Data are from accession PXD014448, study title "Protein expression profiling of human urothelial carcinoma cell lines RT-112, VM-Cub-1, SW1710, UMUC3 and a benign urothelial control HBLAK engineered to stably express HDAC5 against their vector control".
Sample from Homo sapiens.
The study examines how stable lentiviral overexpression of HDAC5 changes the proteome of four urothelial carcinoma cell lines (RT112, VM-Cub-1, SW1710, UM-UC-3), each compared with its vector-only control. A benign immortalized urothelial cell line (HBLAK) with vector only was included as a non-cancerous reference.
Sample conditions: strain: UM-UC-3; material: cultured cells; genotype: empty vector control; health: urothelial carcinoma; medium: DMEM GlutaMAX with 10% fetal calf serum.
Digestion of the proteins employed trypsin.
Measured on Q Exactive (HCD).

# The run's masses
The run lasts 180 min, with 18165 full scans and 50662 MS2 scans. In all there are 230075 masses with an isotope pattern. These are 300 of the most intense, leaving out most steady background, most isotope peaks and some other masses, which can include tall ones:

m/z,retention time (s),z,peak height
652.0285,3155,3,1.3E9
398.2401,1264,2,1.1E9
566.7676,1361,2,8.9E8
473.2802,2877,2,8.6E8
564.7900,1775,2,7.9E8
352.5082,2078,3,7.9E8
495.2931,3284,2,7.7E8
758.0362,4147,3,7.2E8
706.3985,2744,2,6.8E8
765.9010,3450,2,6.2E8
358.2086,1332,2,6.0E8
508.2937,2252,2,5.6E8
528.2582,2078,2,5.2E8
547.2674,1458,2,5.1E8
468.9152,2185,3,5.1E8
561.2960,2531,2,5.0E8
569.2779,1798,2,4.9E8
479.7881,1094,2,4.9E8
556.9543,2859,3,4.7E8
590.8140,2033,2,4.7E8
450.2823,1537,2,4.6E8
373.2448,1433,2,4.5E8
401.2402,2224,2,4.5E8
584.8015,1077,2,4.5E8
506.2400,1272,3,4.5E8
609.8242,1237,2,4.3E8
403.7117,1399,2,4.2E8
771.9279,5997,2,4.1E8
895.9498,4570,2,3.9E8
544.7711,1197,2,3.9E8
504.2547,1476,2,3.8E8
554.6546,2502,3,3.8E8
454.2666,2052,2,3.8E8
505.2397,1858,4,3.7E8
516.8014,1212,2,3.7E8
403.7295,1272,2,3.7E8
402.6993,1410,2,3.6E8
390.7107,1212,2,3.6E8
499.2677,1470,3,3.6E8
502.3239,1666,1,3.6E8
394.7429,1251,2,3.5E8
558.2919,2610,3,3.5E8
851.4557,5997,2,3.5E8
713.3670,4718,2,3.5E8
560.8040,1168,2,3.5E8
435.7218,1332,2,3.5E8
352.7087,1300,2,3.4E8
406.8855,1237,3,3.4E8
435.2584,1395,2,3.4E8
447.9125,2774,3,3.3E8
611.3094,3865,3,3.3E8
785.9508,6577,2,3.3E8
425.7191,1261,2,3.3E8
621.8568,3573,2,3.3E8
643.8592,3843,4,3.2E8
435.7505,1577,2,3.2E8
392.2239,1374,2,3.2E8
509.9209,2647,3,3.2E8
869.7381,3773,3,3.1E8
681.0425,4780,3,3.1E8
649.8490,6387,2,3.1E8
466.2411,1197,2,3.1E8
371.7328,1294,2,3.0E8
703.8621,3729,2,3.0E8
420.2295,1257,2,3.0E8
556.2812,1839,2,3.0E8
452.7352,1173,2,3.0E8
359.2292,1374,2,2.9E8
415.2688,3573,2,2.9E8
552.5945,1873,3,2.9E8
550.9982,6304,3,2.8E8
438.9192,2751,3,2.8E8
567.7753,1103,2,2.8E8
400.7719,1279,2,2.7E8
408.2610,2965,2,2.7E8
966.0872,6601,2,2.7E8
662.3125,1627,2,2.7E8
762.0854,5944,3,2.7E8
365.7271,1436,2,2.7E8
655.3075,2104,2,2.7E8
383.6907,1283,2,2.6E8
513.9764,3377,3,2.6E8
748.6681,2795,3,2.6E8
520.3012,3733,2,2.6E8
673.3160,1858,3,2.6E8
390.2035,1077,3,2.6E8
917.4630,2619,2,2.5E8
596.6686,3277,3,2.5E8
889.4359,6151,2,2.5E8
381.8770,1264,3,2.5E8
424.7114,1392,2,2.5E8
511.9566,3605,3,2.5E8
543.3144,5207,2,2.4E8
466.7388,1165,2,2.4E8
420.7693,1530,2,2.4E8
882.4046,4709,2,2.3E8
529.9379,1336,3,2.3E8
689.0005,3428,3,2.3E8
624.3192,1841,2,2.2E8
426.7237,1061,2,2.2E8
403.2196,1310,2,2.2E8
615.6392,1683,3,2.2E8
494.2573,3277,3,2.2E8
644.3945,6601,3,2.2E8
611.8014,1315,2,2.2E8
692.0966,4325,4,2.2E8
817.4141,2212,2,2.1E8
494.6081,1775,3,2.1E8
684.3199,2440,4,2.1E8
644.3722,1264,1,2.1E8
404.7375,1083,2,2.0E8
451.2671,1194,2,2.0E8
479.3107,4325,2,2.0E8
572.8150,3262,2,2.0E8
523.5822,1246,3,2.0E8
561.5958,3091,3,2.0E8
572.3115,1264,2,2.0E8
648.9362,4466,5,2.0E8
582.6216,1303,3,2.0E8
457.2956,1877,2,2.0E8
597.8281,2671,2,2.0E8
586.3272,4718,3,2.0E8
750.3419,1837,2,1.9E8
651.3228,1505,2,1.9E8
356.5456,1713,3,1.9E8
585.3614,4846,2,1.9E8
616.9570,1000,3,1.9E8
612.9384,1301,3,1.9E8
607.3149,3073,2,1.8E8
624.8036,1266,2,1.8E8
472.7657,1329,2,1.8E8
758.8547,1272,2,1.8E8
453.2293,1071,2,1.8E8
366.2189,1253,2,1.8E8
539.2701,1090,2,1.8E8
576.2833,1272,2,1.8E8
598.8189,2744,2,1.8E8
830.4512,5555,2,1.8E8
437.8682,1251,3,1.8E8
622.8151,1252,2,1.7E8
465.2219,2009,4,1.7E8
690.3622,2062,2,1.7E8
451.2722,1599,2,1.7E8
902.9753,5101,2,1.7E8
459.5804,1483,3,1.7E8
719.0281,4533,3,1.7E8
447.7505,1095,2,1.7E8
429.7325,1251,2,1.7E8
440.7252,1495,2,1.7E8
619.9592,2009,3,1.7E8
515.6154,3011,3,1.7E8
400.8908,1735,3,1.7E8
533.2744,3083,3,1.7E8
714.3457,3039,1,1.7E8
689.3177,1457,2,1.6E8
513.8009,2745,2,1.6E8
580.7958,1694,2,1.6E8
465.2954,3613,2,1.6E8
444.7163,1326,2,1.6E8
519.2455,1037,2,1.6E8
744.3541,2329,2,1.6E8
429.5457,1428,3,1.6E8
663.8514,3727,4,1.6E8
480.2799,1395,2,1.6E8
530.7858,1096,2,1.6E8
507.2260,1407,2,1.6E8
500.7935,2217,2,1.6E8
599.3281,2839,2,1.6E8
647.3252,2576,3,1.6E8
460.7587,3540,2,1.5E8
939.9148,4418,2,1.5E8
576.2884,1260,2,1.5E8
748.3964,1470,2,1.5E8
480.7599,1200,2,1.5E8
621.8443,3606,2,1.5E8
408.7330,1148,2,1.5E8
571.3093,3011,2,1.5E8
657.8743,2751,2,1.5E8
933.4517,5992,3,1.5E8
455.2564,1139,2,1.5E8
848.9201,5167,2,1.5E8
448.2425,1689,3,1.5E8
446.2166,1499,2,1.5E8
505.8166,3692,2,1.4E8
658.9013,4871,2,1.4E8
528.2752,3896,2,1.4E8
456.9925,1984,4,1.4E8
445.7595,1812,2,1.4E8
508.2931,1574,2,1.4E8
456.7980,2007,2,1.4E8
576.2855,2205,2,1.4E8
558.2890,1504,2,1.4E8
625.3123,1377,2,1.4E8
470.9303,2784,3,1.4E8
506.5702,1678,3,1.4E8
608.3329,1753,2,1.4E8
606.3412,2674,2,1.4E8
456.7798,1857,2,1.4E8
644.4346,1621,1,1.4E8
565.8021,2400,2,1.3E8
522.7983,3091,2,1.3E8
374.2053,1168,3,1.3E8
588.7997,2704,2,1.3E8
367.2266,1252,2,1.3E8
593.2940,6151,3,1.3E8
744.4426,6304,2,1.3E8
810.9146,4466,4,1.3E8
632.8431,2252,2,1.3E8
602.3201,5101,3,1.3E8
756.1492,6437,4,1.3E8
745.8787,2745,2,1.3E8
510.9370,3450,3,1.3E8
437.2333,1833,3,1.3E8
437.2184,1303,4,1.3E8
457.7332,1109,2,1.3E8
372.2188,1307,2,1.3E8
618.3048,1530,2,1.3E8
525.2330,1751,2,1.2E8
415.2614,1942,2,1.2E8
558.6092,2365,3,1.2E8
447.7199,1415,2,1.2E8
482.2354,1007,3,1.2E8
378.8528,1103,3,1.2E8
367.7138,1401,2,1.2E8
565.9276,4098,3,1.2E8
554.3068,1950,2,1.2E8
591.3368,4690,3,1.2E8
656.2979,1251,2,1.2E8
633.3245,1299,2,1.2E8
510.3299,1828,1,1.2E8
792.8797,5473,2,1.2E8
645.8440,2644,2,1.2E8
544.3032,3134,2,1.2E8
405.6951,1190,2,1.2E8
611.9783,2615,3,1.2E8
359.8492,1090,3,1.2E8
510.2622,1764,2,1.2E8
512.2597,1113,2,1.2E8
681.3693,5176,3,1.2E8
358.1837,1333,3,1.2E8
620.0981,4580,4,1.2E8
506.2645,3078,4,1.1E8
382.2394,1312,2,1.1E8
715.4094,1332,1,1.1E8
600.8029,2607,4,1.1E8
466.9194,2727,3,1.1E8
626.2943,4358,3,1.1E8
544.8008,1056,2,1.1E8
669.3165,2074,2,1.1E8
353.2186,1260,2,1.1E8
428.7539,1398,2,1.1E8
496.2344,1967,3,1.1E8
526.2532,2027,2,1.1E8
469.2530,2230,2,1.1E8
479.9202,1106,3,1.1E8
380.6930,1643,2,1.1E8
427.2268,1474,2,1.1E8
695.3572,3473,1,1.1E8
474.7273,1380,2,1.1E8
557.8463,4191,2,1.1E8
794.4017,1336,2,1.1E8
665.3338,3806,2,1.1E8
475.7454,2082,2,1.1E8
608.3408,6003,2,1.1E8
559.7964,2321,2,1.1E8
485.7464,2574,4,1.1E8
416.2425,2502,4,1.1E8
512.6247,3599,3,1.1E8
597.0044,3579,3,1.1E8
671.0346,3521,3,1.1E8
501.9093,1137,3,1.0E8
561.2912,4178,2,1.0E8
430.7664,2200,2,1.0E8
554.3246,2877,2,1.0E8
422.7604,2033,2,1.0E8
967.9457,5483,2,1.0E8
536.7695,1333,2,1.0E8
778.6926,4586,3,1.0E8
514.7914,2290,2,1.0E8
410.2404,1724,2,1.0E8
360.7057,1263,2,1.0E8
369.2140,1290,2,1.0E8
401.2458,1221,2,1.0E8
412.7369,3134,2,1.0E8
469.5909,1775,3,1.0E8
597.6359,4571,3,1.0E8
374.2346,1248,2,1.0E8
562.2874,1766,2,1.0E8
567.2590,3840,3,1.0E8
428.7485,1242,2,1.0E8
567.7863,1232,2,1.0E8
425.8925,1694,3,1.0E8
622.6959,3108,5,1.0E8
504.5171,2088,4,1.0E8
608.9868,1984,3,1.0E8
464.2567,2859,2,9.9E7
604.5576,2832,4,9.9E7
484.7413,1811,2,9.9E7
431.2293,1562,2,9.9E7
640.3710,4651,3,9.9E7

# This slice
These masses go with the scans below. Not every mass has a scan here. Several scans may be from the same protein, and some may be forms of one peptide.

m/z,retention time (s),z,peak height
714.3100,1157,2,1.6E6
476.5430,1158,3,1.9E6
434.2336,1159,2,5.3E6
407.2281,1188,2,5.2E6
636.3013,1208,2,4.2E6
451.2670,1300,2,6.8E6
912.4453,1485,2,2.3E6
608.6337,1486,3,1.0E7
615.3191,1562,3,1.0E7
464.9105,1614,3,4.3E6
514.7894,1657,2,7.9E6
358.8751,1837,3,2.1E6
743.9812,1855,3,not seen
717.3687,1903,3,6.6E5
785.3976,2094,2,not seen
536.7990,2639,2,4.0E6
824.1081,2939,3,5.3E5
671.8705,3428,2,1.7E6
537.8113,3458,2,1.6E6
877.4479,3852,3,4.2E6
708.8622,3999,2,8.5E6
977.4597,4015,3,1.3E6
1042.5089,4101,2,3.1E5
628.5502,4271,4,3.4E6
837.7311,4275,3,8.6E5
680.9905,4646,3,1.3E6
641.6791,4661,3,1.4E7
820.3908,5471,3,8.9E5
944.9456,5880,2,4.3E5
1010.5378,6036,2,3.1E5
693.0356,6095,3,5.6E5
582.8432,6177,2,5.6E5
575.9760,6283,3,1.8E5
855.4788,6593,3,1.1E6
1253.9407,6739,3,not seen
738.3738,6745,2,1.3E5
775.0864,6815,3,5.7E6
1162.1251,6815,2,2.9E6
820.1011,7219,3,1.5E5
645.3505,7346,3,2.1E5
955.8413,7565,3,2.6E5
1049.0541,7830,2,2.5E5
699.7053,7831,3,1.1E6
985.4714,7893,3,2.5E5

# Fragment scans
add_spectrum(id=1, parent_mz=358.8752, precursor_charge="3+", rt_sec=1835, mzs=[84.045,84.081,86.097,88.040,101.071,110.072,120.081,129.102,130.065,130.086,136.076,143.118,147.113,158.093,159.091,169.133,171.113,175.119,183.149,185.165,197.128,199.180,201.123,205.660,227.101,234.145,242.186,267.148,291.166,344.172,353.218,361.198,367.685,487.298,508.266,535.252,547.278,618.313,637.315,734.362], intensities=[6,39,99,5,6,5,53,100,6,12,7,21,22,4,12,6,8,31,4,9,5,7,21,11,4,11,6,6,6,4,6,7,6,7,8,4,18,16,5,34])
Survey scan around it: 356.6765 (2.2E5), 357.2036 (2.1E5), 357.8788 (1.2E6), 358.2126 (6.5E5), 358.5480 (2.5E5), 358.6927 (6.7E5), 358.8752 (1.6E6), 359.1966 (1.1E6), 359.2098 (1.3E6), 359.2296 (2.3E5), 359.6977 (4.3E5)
Peak labels: 175.119 (y1 +R) | 508.266 (y3 +WF) | 637.315 (y4 +E) | 734.362 (y5 +P) | 367.685 (y5²⁺) | 158.093 (y1-NH3) | 185.165 (a2) | 227.101 (internal PE) | 242.186 (internal LK) | 84.045 (imm(E-H2O)) | 84.081 (imm(K-NH3)) | 86.097 (imm(L/I)) | 120.081 (imm(F)) | 159.091 (imm(W))
Plausible peptides:
1) VLKPEWFR (good)
Source protein: 7SK snRNA methylphosphate capping enzyme (MEPCE, Q7L2J0)

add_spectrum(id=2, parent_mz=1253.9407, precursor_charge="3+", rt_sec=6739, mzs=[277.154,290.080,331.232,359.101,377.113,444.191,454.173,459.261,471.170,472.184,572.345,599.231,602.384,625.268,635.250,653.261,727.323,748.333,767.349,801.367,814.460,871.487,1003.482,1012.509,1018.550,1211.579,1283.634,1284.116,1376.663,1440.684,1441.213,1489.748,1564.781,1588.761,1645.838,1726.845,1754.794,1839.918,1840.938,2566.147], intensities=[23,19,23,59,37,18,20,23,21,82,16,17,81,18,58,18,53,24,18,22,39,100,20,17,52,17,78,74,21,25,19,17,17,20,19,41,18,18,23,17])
Peak labels: 331.232 (y3 +LAK) | 602.384 (y6 +GTL) | 814.460 (y8 +PD) | 871.487 (y9 +G) | 1018.550 (y10 +F) | 1564.781 (y15) | 1840.938 (y17 +LY) | 1284.116 (y24²⁺) | 1441.213 (y28²⁺) | 290.080 (b2 +EC(+57.02)) | 377.113 (b3 +S) | 653.261 (b5 +IY) | 1726.845 (y33-H2O²⁺) | 359.101 (b3-H2O) | 472.184 (b4-H2O) | 635.250 (b5-H2O) | 748.333 (b6-H2O) | 625.268 (a5) | 277.154 (internal IY) | 471.170 (internal PEED) | 599.231 (internal PEEDAG)
Plausible peptides:
1) EC(+57.02)SIYLIGGSIPEEDAGKLYN(+0.98)TC(+57.02)AVFGPDGTLLAK (tentative)
2) EC(+57.02)SIYLIGGSIPEEDAGKLYNTC(+57.02)AVFGPDGTLLAK at M+1 (speculative)
A deamidated peptide is hard to tell from a heavier isotope of the unmodified one.
Source protein: Omega-amidase NIT2 (NIT2, Q9NQR4), if the peptide is right

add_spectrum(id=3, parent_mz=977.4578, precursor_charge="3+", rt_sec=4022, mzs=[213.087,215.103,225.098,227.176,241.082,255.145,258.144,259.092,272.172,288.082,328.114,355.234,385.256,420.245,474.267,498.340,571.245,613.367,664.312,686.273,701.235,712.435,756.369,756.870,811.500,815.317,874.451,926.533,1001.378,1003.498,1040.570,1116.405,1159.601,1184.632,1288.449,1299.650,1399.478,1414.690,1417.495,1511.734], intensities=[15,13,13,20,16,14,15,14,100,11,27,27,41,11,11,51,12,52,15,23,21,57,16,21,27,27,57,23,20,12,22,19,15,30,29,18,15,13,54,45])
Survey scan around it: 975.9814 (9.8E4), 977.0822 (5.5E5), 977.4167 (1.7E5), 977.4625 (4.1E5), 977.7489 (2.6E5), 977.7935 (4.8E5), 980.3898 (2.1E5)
Peak labels: 420.245 (y4) | 664.312 (y6 +DE) | 874.451 (y8 +PL) | 1003.498 (y9 +E) | 227.176 (b2 +LL) | 355.234 (b3 +Q)
Plausible peptides:
1) LLQIIDRDGEEEEEEEEPLDESSVK (good)
Source protein: Beta-catenin-like protein 1 (CTNNBL1, Q8WYA6)

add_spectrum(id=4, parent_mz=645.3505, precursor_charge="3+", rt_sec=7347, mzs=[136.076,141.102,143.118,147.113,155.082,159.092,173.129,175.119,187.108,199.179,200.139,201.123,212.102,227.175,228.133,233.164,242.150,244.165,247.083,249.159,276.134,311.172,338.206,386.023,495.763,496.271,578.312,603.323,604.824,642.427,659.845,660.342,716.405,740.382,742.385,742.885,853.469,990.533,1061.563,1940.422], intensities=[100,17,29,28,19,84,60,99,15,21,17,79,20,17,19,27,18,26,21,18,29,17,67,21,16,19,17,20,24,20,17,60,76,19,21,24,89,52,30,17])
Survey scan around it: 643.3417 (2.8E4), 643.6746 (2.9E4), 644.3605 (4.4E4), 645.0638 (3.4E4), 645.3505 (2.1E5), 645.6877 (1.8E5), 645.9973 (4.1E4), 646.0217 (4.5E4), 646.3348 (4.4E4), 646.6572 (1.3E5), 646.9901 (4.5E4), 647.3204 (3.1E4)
Peak labels: 175.119 (y1 +R) | 603.323 (y4 +ELW) | 716.405 (y5 +L) | 853.469 (y6 +H) | 990.533 (y7 +H) | 495.763 (y7²⁺) | 1061.563 (y8 +A) | 604.824 (y9²⁺ +F) | 742.385 (y11²⁺ +FQ) | 338.206 (b3 +(-17.03)-QLL) | 659.845 (y10-H2O²⁺) | 660.342 (y10-NH3²⁺) | 199.179 (internal LL-CO) | 227.175 (internal LL) | 276.134 (internal FQ) | 159.092 (imm(W)) | 742.885 (y11²⁺ M+1)
Plausible peptides:
1) (-17.03)-QLLLFQFAHHLELWR (firm)
Source protein: U3 small nucleolar RNA-associated protein 4 homolog (UTP4, Q969X6)

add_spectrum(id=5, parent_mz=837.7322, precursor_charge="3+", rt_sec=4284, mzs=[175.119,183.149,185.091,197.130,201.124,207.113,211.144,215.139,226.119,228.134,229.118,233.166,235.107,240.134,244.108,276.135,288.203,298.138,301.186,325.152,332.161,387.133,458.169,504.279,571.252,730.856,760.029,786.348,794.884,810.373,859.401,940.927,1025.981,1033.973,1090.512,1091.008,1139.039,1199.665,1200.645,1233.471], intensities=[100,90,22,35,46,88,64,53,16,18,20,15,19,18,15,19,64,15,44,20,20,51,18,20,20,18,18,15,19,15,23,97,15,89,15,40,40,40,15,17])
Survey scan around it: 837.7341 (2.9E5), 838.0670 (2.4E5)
Peak labels: 175.119 (y1 +R) | 794.884 (y13²⁺) | 859.401 (y14²⁺ +E) | 940.927 (y15²⁺ +Y) | 1033.973 (y16²⁺ +W) | 1090.512 (y17²⁺ +L) | 1139.039 (y18²⁺ +P) | 235.107 (b2 +SF) | 332.161 (b3 +P) | 207.113 (a2)
Plausible peptides:
1) SFPLWYEEALKDEEERAQDR (good)
Source protein: Melanoma-associated antigen 10 (MAGEA10, P43363)

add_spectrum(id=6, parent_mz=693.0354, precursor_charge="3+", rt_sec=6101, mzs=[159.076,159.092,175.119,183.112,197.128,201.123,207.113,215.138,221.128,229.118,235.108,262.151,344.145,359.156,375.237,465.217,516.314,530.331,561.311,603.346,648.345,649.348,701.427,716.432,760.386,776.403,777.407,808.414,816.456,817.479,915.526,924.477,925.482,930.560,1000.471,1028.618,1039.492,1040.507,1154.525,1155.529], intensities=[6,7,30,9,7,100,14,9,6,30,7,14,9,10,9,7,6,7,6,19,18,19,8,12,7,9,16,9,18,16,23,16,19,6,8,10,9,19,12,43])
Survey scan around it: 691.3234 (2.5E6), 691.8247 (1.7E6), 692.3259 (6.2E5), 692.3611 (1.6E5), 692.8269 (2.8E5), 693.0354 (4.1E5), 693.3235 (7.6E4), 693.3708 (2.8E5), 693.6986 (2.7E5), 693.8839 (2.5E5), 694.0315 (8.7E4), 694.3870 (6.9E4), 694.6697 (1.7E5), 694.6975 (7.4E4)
Peak labels: 175.119 (y1 +R) | 516.314 (y4 +ILD) | 603.346 (y5 +S) | 716.432 (y6 +L) | 817.479 (y7 +T) | 930.560 (y8 +L) | 465.217 (b9²⁺) | 1000.471 (b10 +A)
Plausible peptides:
1) (+57.02)-APFAAHGYGAFLTLSILDR (speculative)
Source protein: Proteasome subunit beta type-2 (PSMB2, P49721), if the peptide is right

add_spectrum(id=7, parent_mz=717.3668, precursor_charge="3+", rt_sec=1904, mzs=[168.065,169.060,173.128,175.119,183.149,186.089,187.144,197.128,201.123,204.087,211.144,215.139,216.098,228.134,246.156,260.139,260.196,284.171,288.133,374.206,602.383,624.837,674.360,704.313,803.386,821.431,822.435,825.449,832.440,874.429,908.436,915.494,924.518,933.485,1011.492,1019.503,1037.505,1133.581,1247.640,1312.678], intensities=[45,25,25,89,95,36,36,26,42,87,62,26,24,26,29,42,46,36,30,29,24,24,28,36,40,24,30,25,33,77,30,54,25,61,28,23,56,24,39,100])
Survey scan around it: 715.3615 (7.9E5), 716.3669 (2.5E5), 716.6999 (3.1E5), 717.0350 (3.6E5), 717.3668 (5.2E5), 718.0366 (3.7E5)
Peak labels: no ion series assigned
Plausible peptides: not identified

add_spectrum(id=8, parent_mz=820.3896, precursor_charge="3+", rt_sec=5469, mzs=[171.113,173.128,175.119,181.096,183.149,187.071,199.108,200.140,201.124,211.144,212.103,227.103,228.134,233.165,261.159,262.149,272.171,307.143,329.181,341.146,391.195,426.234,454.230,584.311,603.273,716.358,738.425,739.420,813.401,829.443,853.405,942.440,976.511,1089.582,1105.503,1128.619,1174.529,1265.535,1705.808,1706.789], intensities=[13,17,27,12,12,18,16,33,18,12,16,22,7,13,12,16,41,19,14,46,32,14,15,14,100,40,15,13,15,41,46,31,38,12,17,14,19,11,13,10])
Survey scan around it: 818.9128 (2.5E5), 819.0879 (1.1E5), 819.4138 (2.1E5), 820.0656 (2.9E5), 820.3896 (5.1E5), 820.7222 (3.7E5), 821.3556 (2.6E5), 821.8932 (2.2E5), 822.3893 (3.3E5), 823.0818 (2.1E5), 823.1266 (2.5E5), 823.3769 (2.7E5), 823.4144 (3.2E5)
Peak labels: 175.119 (y1 +R) | 262.149 (y2 +S) | 391.195 (y3 +E) | 716.358 (y6 +IPD) | 829.443 (y7 +L) | 976.511 (y8 +F) | 171.113 (b1 +(+57.02)-L)
Plausible peptides:
1) (+57.02)-LATMEDTVEYC(+57.02)LFLIPDESR (speculative)
Source protein: Protein ecdysoneless homolog (ECD, O95905), if the peptide is right

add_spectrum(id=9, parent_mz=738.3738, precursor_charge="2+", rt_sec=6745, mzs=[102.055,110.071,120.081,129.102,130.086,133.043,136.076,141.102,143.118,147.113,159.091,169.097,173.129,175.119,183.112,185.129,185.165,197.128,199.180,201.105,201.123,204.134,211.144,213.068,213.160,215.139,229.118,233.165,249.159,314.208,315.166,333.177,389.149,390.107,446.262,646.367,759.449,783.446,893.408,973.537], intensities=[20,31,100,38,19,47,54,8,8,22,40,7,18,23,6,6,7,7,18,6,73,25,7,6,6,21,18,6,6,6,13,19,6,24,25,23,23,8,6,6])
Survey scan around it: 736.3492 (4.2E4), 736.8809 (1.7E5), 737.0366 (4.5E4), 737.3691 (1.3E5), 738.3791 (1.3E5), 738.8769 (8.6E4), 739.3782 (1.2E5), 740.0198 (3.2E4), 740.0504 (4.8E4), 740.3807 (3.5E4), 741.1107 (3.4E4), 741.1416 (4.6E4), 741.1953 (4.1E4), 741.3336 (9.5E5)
Peak labels: 147.113 (y1 +K) | 333.177 (y2 +E(+57.02)) | 446.262 (y3 +L) | 646.367 (y5 +SL) | 759.449 (y6 +L) | 229.118 (b2 +DI) | 389.149 (b3 +C(+57.02)) | 129.102 (y1-H2O) | 130.086 (y1-NH3) | 315.166 (y2-H2O) | 201.123 (a2) | 314.208 (internal LSL) | 390.107 (internal C(+57.02)ND) | 133.043 (imm(C(cam)))
Plausible peptides:
1) DIC(+57.02)NDVLSLLE(+57.02)K (fair)
Source protein: 14-3-3 protein zeta/delta (YWHAZ, P63104), if the peptide is right

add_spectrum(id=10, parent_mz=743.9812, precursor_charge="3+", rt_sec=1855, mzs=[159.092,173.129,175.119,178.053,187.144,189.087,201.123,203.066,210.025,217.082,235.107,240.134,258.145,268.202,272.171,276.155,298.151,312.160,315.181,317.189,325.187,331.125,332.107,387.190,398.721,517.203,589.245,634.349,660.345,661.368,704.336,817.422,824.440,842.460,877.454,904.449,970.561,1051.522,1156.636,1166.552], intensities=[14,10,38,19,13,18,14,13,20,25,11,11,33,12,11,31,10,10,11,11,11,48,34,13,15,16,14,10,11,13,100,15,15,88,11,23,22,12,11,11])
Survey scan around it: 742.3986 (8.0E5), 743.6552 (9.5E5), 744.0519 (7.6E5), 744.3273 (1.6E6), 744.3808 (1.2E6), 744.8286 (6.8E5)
Peak labels: no ion series assigned
Plausible peptides: none found

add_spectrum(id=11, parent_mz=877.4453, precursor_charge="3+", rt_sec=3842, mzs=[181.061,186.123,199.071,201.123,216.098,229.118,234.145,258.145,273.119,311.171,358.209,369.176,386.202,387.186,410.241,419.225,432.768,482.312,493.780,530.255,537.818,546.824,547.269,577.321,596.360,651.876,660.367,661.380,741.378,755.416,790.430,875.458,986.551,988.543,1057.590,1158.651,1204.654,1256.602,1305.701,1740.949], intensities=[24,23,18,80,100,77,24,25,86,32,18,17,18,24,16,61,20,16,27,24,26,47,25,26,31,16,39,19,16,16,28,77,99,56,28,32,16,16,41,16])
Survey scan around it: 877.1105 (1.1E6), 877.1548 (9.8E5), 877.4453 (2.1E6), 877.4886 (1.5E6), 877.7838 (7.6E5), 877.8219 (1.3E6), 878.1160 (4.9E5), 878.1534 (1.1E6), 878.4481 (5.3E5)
Peak labels: 234.145 (y2 +SK) | 419.225 (y4 +GQ) | 660.367 (y6 +LQ) | 875.458 (y8 +SQ) | 988.543 (y9 +L) | 1158.651 (y11 +GL) | 216.098 (b2 +SQ) | 273.119 (b3 +G) | 386.202 (b4 +L) | 1256.602 (b11) | 530.255 (y5-NH3) | 199.071 (b2-NH3) | 369.176 (b4-NH3) | 358.209 (a4) | 201.123 (internal LS) | 258.145 (internal GLS)
Plausible peptides:
1) SQGLSQLYHNQSQGLLSQLQGQSK at M+1 (tentative)
2) SQGLSQLYHNQSQ(+0.98)GLLSQLQGQSK (speculative)
3) SQGLSQLYHN(+0.98)QSQGLLSQLQGQSK (speculative)
Source protein: Eukaryotic translation initiation factor 4 gamma 2 (EIF4G2, P78344)

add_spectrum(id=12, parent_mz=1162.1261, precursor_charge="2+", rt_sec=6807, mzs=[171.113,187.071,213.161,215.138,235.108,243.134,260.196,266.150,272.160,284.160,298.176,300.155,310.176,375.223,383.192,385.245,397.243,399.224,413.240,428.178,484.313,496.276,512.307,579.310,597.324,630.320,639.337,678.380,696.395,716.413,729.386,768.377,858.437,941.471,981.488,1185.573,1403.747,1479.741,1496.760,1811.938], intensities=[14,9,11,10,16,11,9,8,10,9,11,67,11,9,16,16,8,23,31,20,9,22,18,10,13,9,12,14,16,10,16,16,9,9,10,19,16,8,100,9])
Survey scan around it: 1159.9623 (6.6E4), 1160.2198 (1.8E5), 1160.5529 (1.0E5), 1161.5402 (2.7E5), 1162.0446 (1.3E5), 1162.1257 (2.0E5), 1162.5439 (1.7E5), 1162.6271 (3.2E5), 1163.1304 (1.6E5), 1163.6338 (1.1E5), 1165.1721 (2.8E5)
Peak labels: 310.176 (y2 +YK) | 639.337 (y5 +TVE) | 768.377 (y6 +E) | 981.488 (y8 +NV) | 1185.573 (y10 +GF) | 1496.760 (y13 +PTI) | 1811.938 (y16 +TTI) | 171.113 (b2 +LG) | 300.155 (b3 +E) | 413.240 (b4 +I) | 512.307 (b5 +V) | 1479.741 (y13-NH3) | 696.395 (b7-H2O) | 272.160 (a3) | 385.245 (a4) | 484.313 (a5) | 187.071 (internal GE) | 213.161 (internal IV) | 215.138 (internal TI) | 243.134 (internal EI) | 399.224 (internal GEIV) | 630.320 (internal PTIGFN)
Plausible peptides:
1) LGEIVTTIPTIGFNVETVEYK (firm)
Source protein: ADP-ribosylation factor 1 (ARF1, P84077) (or a close relative)

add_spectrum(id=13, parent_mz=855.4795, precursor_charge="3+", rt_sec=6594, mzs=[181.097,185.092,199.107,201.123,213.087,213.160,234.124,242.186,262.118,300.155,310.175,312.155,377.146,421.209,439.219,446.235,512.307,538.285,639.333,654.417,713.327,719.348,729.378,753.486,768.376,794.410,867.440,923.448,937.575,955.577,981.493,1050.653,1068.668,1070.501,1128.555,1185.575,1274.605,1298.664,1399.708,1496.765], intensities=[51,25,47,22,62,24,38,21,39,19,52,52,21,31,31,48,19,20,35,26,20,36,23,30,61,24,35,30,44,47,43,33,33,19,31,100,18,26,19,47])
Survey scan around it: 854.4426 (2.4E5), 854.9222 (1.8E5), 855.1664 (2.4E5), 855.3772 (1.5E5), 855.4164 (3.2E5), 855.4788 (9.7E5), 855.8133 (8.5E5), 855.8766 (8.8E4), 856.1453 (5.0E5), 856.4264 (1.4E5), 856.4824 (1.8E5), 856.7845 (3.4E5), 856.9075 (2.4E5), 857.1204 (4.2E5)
Relative to scan 12, this peptide measures about 241.18 Da heavier. Recurring here: scan 12's y2, y5, y6, y8, y10 and y13. Moved by the same mass: that scan's b4 to 654.417 (b6 here), b5 to 753.486 (b7 here).
Peak labels: 310.175 (y2 +YK) | 439.219 (y3 +E) | 538.285 (y4 +V) | 639.333 (y5 +T) | 768.376 (y6 +E) | 867.440 (y7 +V) | 981.493 (y8 +N) | 1128.555 (y9 +F) | 1185.575 (y10 +G) | 1298.664 (y11 +I) | 1399.708 (y12 +T) | 1496.765 (y13 +P) | 242.186 (b2 +LK) | 654.417 (b6) | 753.486 (b7 +V) | 955.577 (b9 +TT) | 1068.668 (b10 +I) | 421.209 (y3-H2O) | 937.575 (b9-H2O) | 1050.653 (b10-H2O) | 181.097 (internal PT-H2O) | 199.107 (internal PT) | 201.123 (internal VT) | 213.160 (internal IV) | 234.124 (internal FN-CO) | 262.118 (internal FN) | 300.155 (internal LGE)
Plausible peptides:
1) LKLGEIVTTIPTIGFNVETVEYK (firm)
Source protein: ADP-ribosylation factor 1 (ARF1, P84077) (or a close relative)

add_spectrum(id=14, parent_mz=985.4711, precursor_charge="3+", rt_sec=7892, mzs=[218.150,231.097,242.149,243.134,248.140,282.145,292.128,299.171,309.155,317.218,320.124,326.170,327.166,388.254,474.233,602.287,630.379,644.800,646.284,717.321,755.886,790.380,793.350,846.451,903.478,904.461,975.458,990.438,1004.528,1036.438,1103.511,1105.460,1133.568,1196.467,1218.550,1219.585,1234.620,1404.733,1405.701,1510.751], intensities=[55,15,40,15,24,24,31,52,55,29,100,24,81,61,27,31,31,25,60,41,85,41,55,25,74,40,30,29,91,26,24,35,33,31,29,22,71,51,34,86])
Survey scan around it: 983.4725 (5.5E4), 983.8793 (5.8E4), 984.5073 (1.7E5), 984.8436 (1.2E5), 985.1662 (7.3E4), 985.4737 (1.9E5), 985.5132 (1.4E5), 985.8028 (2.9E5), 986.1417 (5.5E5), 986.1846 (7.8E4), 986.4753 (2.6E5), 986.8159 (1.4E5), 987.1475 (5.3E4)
Peak labels: 218.150 (y2 +AK) | 317.218 (y3 +V) | 388.254 (y4 +A) | 630.379 (y6 +LE) | 846.451 (y8 +TD) | 903.478 (y9 +G) | 1004.528 (y10 +T) | 1133.568 (y11 +E) | 1234.620 (y12 +T) | 1404.733 (y14 +GL) | 320.124 (b2 +(+57.02)-FD) | 646.284 (b5 +PTQ) | 793.350 (b6 +F) | 1036.438 (b8 +QD) | 1196.467 (b9 +C(+57.02)) | 292.128 (a2) | 231.097 (internal TE) | 242.149 (internal IQ) | 243.134 (internal LE) | 299.171 (internal IQG) | 309.155 (internal PTQ-H2O) | 327.166 (internal PTQ) | 474.233 (internal PTQF) | 717.321 (internal PTQFQD)
Plausible peptides:
1) (+57.02)-FDPTQFQDC(+57.02)IIQGLTETGTDLEAVAK (fair)
Source protein: eIF5-mimic protein 2 (BZW1, Q7L1Q6), if the peptide is right

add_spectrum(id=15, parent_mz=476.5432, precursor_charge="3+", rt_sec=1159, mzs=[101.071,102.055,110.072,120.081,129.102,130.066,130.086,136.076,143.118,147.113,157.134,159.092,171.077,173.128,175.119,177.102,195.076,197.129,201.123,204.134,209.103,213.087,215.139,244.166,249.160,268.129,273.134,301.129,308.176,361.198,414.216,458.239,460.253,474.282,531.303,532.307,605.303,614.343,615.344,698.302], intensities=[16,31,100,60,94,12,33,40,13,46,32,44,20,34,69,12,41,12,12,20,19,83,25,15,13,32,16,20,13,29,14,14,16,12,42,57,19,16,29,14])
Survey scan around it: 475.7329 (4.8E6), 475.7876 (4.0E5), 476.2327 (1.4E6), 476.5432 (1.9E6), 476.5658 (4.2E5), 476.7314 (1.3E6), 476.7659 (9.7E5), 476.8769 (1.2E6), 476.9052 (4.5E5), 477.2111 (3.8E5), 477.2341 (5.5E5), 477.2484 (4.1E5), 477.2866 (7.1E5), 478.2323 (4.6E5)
Peak labels: 147.113 (y1 +K) | 204.134 (y2 +G) | 244.166 (y5²⁺ +VAL) | 361.198 (y7²⁺ +SM(+15.99)) | 129.102 (y1-H2O) | 130.086 (y1-NH3)
Plausible peptides:
1) TTDNDC(+57.02)SM(+15.99)VALGK (good)
Source protein: 5-hydroxytryptamine receptor 2A (HTR2A, P28223)

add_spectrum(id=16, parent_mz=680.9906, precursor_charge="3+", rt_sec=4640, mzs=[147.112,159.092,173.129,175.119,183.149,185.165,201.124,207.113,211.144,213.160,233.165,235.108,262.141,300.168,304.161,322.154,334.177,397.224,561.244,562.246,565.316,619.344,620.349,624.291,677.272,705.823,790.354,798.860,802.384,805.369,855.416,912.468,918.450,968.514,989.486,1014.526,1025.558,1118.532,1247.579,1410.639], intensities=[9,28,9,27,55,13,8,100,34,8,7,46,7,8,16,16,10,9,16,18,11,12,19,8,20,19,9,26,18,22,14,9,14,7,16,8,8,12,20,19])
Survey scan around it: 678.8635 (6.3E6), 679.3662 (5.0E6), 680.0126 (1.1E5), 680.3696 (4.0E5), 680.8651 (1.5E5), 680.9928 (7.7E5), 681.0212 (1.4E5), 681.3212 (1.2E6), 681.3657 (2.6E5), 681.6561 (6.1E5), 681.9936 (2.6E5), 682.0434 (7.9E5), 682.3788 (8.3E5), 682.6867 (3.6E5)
Compared with scan 5, this peptide measures about 470.22 Da lighter. Recurring here: scan 5's b2 and y1. Shifted by that mass, divided by the ion's charge: that scan's y14²⁺ to 624.291 (y10²⁺ here), y15²⁺ to 705.823 (y11²⁺ here), y16²⁺ to 798.860 (y12²⁺ here).
Peak labels: 175.119 (y1 +R) | 304.161 (y2 +E) | 562.246 (y4 +EE) | 677.272 (y5 +D) | 805.369 (y6 +K) | 918.450 (y7 +L) | 989.486 (y8 +A) | 1118.532 (y9 +E) | 1247.579 (y10 +E) | 624.291 (y10²⁺) | 1410.639 (y11 +Y) | 705.823 (y11²⁺) | 798.860 (y12²⁺ +W) | 235.108 (b2 +SF) | 790.354 (y12-NH3²⁺) | 207.113 (a2) | 183.149 (internal PL-CO) | 211.144 (internal PL) | 300.168 (internal LW) | 397.224 (internal PLW) | 159.092 (imm(W))
Plausible peptides:
1) SFPLWYEEALKDEEER (firm)
Source protein: Melanoma-associated antigen 10 (MAGEA10, P43363)

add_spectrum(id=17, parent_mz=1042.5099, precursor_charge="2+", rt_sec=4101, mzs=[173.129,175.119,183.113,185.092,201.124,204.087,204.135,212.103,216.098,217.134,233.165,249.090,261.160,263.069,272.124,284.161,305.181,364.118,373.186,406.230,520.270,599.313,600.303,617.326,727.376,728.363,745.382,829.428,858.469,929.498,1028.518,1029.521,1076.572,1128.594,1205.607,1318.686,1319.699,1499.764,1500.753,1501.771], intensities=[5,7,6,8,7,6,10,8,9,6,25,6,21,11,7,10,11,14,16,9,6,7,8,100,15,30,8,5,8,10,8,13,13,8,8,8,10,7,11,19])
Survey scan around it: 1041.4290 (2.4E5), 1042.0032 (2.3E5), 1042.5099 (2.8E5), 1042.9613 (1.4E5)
Peak labels: no ion series assigned
Plausible peptides: unidentified

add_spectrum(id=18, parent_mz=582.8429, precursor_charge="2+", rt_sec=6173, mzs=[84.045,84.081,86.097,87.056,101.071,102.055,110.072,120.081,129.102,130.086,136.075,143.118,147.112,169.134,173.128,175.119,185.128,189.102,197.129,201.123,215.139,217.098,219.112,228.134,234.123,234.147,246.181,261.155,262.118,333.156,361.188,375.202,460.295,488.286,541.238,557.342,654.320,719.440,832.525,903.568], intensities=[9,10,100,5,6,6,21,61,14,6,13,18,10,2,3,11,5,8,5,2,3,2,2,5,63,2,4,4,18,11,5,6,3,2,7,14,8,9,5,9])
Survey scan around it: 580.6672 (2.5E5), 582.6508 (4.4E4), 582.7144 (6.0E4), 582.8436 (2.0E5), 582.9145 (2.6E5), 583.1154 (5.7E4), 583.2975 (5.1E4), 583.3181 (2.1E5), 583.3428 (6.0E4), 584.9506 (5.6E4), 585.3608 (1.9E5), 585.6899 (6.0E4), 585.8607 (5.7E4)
Peak labels: 147.112 (y1 +K) | 246.181 (y2 +V) | 719.440 (y6) | 832.525 (y7 +L) | 903.568 (y8 +A) | 262.118 (b2 +(+57.02)-GF) | 333.156 (b3 +A) | 129.102 (y1-H2O) | 130.086 (y1-NH3) | 87.056 (a1) | 234.123 (a2) | 185.128 (internal AL) | 219.112 (internal FA) | 228.134 (internal LN) | 361.188 (internal NFV) | 375.202 (internal LNF) | 488.286 (internal LLNF) | 84.081 (imm(K-NH3)) | 86.097 (imm(L/I)) | 120.081 (imm(F))
Plausible peptides:
1) (+57.02)-GFALLNFVVK (fair)
Source protein: Procollagen-lysine,2-oxoglutarate 5-dioxygenase 2 (PLOD2, O00469), if the peptide is right

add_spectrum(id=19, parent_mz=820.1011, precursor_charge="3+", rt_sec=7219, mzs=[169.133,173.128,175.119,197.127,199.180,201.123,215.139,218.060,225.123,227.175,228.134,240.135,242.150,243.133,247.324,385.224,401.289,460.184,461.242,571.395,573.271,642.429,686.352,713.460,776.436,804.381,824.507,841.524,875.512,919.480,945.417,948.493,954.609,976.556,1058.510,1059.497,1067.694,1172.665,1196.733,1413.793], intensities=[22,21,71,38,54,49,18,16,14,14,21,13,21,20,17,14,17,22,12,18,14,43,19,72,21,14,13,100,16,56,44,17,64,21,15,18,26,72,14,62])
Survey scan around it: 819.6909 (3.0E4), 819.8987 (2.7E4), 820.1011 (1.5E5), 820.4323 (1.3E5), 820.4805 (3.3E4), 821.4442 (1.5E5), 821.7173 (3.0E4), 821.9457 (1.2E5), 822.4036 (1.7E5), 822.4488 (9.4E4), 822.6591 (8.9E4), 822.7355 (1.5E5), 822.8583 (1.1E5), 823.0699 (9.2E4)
Peak labels: 175.119 (y1 +R) | 776.436 (y6) | 875.512 (y7 +V) | 976.556 (y8 +T) | 1172.665 (y10 +PV) | 945.417 (b8) | 1058.510 (b9 +I)
Plausible peptides:
1) TPPYEDLEIVEPVTVNVFLQR (good)
Source protein: Transcription factor RelB (RELB, Q01201)

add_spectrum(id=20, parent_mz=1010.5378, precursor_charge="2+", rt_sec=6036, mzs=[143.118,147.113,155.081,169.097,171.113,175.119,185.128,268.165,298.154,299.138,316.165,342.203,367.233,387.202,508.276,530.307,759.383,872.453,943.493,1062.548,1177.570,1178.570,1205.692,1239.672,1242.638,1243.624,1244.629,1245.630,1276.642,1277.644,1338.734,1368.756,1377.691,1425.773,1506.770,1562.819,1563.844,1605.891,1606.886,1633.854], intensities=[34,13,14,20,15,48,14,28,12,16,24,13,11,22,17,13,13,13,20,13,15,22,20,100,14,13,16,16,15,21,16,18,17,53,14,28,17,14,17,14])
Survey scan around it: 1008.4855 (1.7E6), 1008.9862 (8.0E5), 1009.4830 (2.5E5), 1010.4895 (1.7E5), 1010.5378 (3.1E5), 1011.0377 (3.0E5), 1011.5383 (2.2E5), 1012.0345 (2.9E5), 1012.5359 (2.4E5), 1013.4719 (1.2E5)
Peak labels: 175.119 (y1 +R) | 1205.692 (y11) | 1368.756 (y12 +Y) | 1425.773 (y13 +G) | 1562.819 (y14 +H) | 1633.854 (y15 +A) | 169.097 (b2 +AP) | 316.165 (b3 +F) | 387.202 (b4 +A) | 530.307 (y9-H2O²⁺) | 298.154 (b3-H2O) | 342.203 (internal ILD)
Plausible peptides:
1) APFAAHGYGAFLTLSILDR (good)
Source protein: Proteasome subunit beta type-2 (PSMB2, P49721)

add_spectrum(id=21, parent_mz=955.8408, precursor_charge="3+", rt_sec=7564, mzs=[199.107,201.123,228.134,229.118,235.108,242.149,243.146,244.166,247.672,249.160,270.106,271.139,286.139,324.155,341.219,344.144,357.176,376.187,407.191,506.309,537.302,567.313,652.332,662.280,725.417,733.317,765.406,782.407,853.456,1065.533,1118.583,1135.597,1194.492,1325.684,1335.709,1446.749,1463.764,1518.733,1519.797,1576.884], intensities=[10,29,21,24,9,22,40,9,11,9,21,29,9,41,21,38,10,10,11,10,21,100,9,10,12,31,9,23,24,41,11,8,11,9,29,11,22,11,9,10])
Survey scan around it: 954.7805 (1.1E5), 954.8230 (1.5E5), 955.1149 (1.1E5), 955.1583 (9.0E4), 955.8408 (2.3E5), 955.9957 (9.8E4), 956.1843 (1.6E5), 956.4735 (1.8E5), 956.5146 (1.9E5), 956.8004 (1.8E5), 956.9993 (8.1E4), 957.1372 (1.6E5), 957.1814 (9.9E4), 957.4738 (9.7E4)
Peak labels: 537.302 (y4) | 652.332 (y5 +D) | 765.406 (y6 +L) | 1135.597 (y9 +QEL) | 1335.709 (y11 +SL) | 1463.764 (y12 +Q) | 199.107 (b2 +TP) | 286.139 (b3 +S) | 725.417 (b7) | 1118.583 (y9-NH3) | 1446.749 (y12-NH3) | 1325.684 (y22-NH3²⁺) | 341.219 (internal VQL) | 376.187 (internal LDF)
Plausible peptides:
1) TPSVQLVQSWYIQSLQELLDFKDK (good)
Source protein: [Pyruvate dehydrogenase (acetyl-transferring)] kinase isozyme 1, mitochondrial (PDK1, Q15118)

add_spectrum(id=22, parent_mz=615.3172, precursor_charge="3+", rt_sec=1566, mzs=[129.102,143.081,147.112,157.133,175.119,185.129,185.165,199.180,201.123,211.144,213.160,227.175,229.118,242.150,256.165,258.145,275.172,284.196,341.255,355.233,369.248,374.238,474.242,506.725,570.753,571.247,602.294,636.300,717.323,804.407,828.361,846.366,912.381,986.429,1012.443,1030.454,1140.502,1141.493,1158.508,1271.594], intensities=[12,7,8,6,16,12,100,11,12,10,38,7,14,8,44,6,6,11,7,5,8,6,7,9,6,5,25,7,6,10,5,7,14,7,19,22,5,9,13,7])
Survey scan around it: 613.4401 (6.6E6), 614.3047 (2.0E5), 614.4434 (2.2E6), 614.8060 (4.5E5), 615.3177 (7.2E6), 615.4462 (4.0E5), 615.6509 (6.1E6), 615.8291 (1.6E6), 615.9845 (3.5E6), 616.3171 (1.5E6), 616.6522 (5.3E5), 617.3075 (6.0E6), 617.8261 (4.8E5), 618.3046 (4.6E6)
Peak labels: 175.119 (y1 +R) | 1030.454 (y8) | 1158.508 (y9 +Q) | 1271.594 (y10 +L) | 636.300 (y10²⁺) | 1012.443 (y8-H2O) | 506.725 (y8-H2O²⁺) | 1140.502 (y9-H2O) | 570.753 (y9-H2O²⁺) | 571.247 (y9-NH3²⁺)
Plausible peptides:
1) TLKATGLQEGTEYEFR at M+1 (fair)
Source protein: Titin (TTN, Q8WZ42), if the peptide is right

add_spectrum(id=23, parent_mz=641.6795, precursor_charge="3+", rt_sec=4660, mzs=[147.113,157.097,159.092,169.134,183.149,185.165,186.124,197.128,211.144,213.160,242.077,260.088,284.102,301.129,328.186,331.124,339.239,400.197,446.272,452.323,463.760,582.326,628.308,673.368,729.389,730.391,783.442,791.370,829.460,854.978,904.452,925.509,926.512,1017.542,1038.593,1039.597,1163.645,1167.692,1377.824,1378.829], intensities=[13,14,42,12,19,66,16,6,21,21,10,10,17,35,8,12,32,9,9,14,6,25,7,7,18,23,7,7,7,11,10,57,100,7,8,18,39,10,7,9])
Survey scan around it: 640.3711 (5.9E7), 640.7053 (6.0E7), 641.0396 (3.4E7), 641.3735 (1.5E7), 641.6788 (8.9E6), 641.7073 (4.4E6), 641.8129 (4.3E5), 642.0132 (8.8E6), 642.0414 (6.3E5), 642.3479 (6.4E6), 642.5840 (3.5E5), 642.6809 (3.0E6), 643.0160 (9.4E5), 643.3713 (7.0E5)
Peak labels: no ion series assigned
Plausible peptides: unassigned

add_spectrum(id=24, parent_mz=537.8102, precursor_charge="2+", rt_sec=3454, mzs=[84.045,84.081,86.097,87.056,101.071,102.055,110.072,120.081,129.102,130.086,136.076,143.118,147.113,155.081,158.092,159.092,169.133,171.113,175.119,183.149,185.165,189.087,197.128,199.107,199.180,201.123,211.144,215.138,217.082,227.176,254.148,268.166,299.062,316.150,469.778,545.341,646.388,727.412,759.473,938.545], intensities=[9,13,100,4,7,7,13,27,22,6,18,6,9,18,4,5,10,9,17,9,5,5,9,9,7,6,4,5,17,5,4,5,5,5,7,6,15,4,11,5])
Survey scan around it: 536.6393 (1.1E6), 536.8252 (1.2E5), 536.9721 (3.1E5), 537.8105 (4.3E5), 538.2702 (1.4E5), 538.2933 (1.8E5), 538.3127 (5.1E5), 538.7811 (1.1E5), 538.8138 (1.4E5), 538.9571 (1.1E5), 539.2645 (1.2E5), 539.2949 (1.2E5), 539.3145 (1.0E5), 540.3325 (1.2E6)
Peak labels: 175.119 (y1 +R) | 545.341 (y5) | 646.388 (y6 +T) | 759.473 (y7 +L) | 217.082 (b2 +TD) | 316.150 (b3 +V) | 158.092 (y1-NH3) | 189.087 (a2) | 86.097 (imm(L/I))
Plausible peptides:
1) TDVLTGLSIR (firm)
Source protein: Sterile alpha motif domain-containing protein 1 (SAMD1, Q6SPF0)

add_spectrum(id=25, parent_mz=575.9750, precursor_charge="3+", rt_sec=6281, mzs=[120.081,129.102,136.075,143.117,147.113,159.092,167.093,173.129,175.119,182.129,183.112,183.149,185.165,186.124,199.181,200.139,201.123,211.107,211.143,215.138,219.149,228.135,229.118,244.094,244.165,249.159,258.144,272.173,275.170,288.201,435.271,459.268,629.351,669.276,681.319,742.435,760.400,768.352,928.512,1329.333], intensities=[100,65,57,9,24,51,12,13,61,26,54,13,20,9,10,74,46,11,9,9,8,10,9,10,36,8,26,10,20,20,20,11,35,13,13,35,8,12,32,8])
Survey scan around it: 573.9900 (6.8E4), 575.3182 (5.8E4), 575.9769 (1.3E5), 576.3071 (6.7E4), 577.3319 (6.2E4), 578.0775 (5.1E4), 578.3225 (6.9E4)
Peak labels: 175.119 (y1 +R) | 288.201 (y2 +I) | 435.271 (y3 +F) | 629.351 (y4 +H(+57.02)) | 742.435 (y5 +L) | 928.512 (y6 +W) | 228.135 (b2 +QV) | 211.107 (b2-NH3) | 681.319 (b6-H2O) | 200.139 (a2) | 201.123 (internal DL-CO) | 229.118 (internal DL) | 244.094 (internal EN) | 120.081 (imm(F)) | 159.092 (imm(W))
Plausible peptides:
1) QVDLENVWLH(+57.02)FIR (good)
Source protein: Procollagen-lysine,2-oxoglutarate 5-dioxygenase 2 (PLOD2, O00469)

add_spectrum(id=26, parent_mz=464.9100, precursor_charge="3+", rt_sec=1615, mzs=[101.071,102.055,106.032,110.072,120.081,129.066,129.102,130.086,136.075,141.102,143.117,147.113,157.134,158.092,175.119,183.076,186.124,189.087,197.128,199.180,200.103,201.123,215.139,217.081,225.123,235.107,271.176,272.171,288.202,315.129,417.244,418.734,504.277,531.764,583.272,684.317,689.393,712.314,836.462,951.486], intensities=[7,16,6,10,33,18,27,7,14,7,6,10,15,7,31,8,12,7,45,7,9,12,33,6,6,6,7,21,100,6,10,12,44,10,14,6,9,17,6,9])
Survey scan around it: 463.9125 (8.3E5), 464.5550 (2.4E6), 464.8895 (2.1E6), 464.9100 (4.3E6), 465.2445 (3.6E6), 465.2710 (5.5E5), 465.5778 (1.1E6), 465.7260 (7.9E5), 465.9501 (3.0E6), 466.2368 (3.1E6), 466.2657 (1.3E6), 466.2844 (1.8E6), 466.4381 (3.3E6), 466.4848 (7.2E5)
Peak labels: 175.119 (y1 +R) | 288.202 (y2 +L) | 504.277 (y4 +TD) | 689.393 (y5 +K(+57.02)) | 836.462 (y6 +F) | 418.734 (y6²⁺) | 951.486 (y7 +D) | 158.092 (y1-NH3) | 271.176 (y2-NH3) | 531.764 (y8-NH3²⁺) | 225.123 (b2-H2O) | 102.055 (a1) | 215.139 (a2) | 189.087 (internal TD-CO) | 200.103 (internal AQ) | 217.081 (internal TD) | 315.129 (internal AQD) | 101.071 (imm(Q)) | 120.081 (imm(F))
Plausible peptides:
1) EIAQDFK(+57.02)TDLR (good)
Source protein: Histone H3.1 (H3C1, P68431) (or a close relative)

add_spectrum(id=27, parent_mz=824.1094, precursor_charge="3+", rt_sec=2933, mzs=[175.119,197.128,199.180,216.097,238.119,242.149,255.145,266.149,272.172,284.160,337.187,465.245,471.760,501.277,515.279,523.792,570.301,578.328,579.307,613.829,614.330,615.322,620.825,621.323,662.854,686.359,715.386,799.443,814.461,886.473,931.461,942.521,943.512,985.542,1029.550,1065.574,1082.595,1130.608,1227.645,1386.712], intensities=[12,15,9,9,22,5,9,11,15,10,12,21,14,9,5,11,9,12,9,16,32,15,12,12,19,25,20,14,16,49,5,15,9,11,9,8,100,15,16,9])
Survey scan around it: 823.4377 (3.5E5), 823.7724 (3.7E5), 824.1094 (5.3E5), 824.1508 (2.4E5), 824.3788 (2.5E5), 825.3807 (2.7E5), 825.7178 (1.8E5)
Peak labels: no ion series assigned
Plausible peptides: unknown

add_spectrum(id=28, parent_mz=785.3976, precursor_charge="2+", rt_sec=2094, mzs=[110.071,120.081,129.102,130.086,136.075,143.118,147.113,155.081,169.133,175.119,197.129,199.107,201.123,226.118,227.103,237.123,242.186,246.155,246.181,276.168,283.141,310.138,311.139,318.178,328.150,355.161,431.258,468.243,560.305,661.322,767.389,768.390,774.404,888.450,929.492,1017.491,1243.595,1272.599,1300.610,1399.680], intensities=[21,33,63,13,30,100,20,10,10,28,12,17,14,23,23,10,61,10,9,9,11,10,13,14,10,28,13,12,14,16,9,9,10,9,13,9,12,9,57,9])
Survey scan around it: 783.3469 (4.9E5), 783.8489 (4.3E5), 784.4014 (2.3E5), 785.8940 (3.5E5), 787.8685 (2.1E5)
Peak labels: 175.119 (y1 +R) | 246.155 (y2 +A) | 661.322 (y6) | 774.404 (y7 +L) | 888.450 (y8 +N) | 1017.491 (y9 +E) | 1243.595 (y11 +PE) | 1300.610 (y12 +G) | 1399.680 (y13 +V) | 143.118 (a1) | 242.186 (a2)
Plausible peptides:
1) (+57.02)-IVGPEENLSQAEAR (good)
Source protein: Procollagen-lysine,2-oxoglutarate 5-dioxygenase 2 (PLOD2, O00469)

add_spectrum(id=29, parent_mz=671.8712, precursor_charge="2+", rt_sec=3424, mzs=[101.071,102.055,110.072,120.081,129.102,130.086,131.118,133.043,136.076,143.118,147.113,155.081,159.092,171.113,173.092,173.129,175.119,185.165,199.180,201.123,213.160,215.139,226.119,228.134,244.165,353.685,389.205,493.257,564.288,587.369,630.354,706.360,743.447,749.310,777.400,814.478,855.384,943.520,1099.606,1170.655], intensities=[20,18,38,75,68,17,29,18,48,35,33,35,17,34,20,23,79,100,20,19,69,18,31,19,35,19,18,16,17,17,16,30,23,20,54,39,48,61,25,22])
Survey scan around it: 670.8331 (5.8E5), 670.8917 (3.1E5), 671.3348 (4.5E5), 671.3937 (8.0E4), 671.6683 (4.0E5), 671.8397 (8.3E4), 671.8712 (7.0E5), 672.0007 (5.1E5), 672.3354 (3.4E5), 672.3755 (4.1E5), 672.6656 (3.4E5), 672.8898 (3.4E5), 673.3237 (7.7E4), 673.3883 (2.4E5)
Peak labels: 175.119 (y1 +R) | 630.354 (y5) | 743.447 (y6 +L) | 814.478 (y7 +A) | 943.520 (y8 +E) | 1099.606 (y10 +GV) | 1170.655 (y11 +A) | 173.092 (b2 +AT) | 155.081 (b2-H2O) | 226.119 (b3-H2O) | 228.134 (internal AGV) | 101.071 (imm(Q)) | 102.055 (imm(E))
Plausible peptides:
1) ATAGVEALQLVDR (firm)
Source protein: Prolyl 3-hydroxylase 2 (P3H2, Q8IVL5)

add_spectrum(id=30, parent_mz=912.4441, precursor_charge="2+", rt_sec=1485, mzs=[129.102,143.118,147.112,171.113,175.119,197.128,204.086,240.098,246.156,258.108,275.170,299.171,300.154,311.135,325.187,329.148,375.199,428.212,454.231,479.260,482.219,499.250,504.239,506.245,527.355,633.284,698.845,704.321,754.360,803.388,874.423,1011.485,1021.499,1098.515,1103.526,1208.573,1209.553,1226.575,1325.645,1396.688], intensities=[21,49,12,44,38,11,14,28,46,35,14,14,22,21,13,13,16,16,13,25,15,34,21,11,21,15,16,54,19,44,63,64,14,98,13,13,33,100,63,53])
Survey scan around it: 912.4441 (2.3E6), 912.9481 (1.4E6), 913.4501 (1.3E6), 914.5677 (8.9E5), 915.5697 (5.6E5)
Peak labels: 175.119 (y1 +R) | 246.156 (y2 +A) | 375.199 (y3 +E) | 504.239 (y4 +E) | 633.284 (y5 +E) | 704.321 (y6 +A) | 803.388 (y7 +V) | 874.423 (y8 +A) | 1011.485 (y9 +H) | 506.245 (y9²⁺) | 1098.515 (y10 +S) | 1226.575 (y11 +Q) | 1325.645 (y12 +V) | 1396.688 (y13 +A) | 698.845 (y13²⁺) | 171.113 (b2 +GI) | 300.154 (b3 +E) | 428.212 (b4 +Q) | 499.250 (b5 +A) | 1021.499 (b10) | 1208.573 (y11-H2O) | 1209.553 (y11-NH3) | 754.360 (y14-NH3²⁺) | 482.219 (b5-NH3) | 143.118 (a2) | 240.098 (internal EQ-H2O) | 258.108 (internal EQ) | 299.171 (internal QAV) | 311.135 (internal EQA-H2O) | 329.148 (internal EQA)
Plausible peptides:
1) GIEQAVQSHAVAEEEAR (good)
Source protein: MICOS complex subunit MIC60 (IMMT, Q16891)

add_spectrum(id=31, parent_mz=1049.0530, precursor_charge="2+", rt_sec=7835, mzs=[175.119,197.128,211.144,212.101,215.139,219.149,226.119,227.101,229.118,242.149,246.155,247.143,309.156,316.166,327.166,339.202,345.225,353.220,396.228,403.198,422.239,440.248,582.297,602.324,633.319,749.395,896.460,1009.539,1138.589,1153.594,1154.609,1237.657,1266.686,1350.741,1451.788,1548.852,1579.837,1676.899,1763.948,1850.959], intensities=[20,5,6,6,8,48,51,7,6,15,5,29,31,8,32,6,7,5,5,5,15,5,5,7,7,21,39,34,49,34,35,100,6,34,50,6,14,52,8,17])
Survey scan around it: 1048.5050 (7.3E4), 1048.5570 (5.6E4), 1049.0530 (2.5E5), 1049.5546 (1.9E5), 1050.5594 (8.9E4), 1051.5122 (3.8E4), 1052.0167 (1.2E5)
Peak labels: 175.119 (y1 +R) | 246.155 (y2 +A) | 345.225 (y3 +V) | 602.324 (y5 +QE) | 749.395 (y6 +F) | 896.460 (y7 +F) | 1009.539 (y8 +L) | 1138.589 (y9 +E) | 1237.657 (y10 +V) | 1350.741 (y11 +I) | 1451.788 (y12 +T) | 1579.837 (y13 +Q) | 1676.899 (y14 +P) | 1850.959 (y16 +SS) | 247.143 (b2 +FV) | 316.166 (b3-H2O) | 403.198 (b4-H2O) | 219.149 (a2) | 197.128 (internal TI-H2O) | 215.139 (internal TI) | 226.119 (internal PQ) | 229.118 (internal VE) | 309.156 (internal PQT-H2O) | 327.166 (internal PQT) | 440.248 (internal PQTI)
Plausible peptides:
1) FVSSPQTIVELFFQEVAR (firm)
Source protein: Nuclear pore complex protein Nup160 (NUP160, Q12769)

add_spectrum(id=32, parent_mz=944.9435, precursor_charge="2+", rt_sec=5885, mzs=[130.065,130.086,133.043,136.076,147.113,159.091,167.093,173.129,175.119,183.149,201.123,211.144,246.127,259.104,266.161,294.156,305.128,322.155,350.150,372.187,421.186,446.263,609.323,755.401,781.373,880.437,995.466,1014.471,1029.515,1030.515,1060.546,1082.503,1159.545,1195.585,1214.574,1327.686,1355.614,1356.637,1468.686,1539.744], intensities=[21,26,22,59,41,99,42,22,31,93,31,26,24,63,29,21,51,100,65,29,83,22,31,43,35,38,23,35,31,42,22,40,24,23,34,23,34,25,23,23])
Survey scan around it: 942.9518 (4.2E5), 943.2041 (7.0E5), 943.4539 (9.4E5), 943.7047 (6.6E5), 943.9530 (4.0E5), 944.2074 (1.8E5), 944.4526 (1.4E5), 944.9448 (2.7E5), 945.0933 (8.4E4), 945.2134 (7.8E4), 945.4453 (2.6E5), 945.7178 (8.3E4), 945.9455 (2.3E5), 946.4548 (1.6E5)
Peak labels: 147.113 (y1 +K) | 446.263 (y4 +EGI) | 609.323 (y5 +Y) | 781.373 (y7 +GD) | 880.437 (y8 +V) | 995.466 (y9 +D) | 1082.503 (y10 +S) | 1195.585 (y11 +L) | 1355.614 (y12 +C(+57.02)) | 1468.686 (y13 +I) | 1539.744 (y14 +A) | 350.150 (b2 +WY) | 421.186 (b3 +A) | 130.086 (y1-NH3) | 322.155 (a2) | 173.129 (internal LS-CO) | 201.123 (internal LS) | 133.043 (imm(C(cam))) | 136.076 (imm(Y)) | 159.091 (imm(W))
Plausible peptides:
1) WYAIC(+57.02)LSDVGDYEGIK (firm)
Source protein: Regulator of microtubule dynamics protein 1 (RMDN1, Q96DB5)

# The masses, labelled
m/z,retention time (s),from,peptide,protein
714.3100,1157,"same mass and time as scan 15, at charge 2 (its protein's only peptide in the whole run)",TTDNDC(+57.02)SM(+15.99)VALGK,HTR2A (rests on one peptide)
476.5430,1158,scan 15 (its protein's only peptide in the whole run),TTDNDC(+57.02)SM(+15.99)VALGK,HTR2A (rests on one peptide)
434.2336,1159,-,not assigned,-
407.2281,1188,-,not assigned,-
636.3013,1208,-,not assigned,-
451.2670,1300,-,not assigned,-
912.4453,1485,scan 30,GIEQAVQSHAVAEEEAR,IMMT
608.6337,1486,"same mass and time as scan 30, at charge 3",GIEQAVQSHAVAEEEAR,IMMT
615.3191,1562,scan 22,TLKATGLQEGTEYEFR at M+1 (uncertain),"TTN, if the peptide is right"
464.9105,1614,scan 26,EIAQDFK(+57.02)TDLR,H3C1 (or a close relative)
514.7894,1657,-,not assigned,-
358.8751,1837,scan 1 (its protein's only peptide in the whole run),VLKPEWFR,MEPCE (rests on one peptide)
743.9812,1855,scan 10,not assigned,-
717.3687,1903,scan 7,not assigned,-
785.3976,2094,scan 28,(+57.02)-IVGPEENLSQAEAR,PLOD2
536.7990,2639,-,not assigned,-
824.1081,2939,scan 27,not assigned,-
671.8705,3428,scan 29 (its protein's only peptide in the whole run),ATAGVEALQLVDR,P3H2 (rests on one peptide)
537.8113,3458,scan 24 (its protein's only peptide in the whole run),TDVLTGLSIR,SAMD1 (rests on one peptide)
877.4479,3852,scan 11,SQGLSQLYHNQSQGLLSQLQGQSK at M+1 (modification uncertain),EIF4G2
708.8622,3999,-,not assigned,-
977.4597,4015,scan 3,LLQIIDRDGEEEEEEEEPLDESSVK,CTNNBL1
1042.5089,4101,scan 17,not assigned,-
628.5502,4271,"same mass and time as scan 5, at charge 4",SFPLWYEEALKDEEERAQDR,MAGEA10
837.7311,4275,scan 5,SFPLWYEEALKDEEERAQDR,MAGEA10
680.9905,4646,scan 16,SFPLWYEEALKDEEER,MAGEA10
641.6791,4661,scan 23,not assigned,-
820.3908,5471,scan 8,(+57.02)-LATMEDTVEYC(+57.02)LFLIPDESR (only a guess),"ECD, if the peptide is right"
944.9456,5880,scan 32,WYAIC(+57.02)LSDVGDYEGIK,RMDN1
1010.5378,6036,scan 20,APFAAHGYGAFLTLSILDR,PSMB2
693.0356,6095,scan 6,(+57.02)-APFAAHGYGAFLTLSILDR (only a guess),"PSMB2, if the peptide is right"
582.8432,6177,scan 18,(+57.02)-GFALLNFVVK (uncertain),"PLOD2, if the peptide is right"
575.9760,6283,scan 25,QVDLENVWLH(+57.02)FIR,PLOD2
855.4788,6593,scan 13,LKLGEIVTTIPTIGFNVETVEYK,ARF1 (or a close relative)
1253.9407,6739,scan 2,EC(+57.02)SIYLIGGSIPEEDAGKLYN(+0.98)TC(+57.02)AVFGPDGTLLAK (only a guess),"NIT2, if the peptide is right"
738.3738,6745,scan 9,DIC(+57.02)NDVLSLLE(+57.02)K (uncertain),"YWHAZ, if the peptide is right"
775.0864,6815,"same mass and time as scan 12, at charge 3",LGEIVTTIPTIGFNVETVEYK,ARF1 (or a close relative)
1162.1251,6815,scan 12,LGEIVTTIPTIGFNVETVEYK,ARF1 (or a close relative)
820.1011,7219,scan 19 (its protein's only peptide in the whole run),TPPYEDLEIVEPVTVNVFLQR,RELB (rests on one peptide)
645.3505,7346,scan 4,(-17.03)-QLLLFQFAHHLELWR,UTP4
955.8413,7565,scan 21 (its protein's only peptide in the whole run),TPSVQLVQSWYIQSLQELLDFKDK,PDK1 (rests on one peptide)
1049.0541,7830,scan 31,FVSSPQTIVELFFQEVAR,NUP160
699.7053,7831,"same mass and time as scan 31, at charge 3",FVSSPQTIVELFFQEVAR,NUP160
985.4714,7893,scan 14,(+57.02)-FDPTQFQDC(+57.02)IIQGLTETGTDLEAVAK (uncertain),"BZW1, if the peptide is right"

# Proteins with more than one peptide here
- Scans 5 and 16: 2 peptides of Melanoma-associated antigen 10 (MAGEA10, P43363). These scans cover residues 325-344 of its 369 residues.
- Scans 12 and 13: 2 peptides of ADP-ribosylation factor 1 (ARF1, P84077). These scans cover residues 37-59 of its 181 residues. Each could also come from a close relative.
- Scans 25 and 28: 2 peptides of Procollagen-lysine,2-oxoglutarate 5-dioxygenase 2 (PLOD2, O00469). These scans cover residues 359-372 and 615-627 of its 737 residues. Scan 18 may belong here too.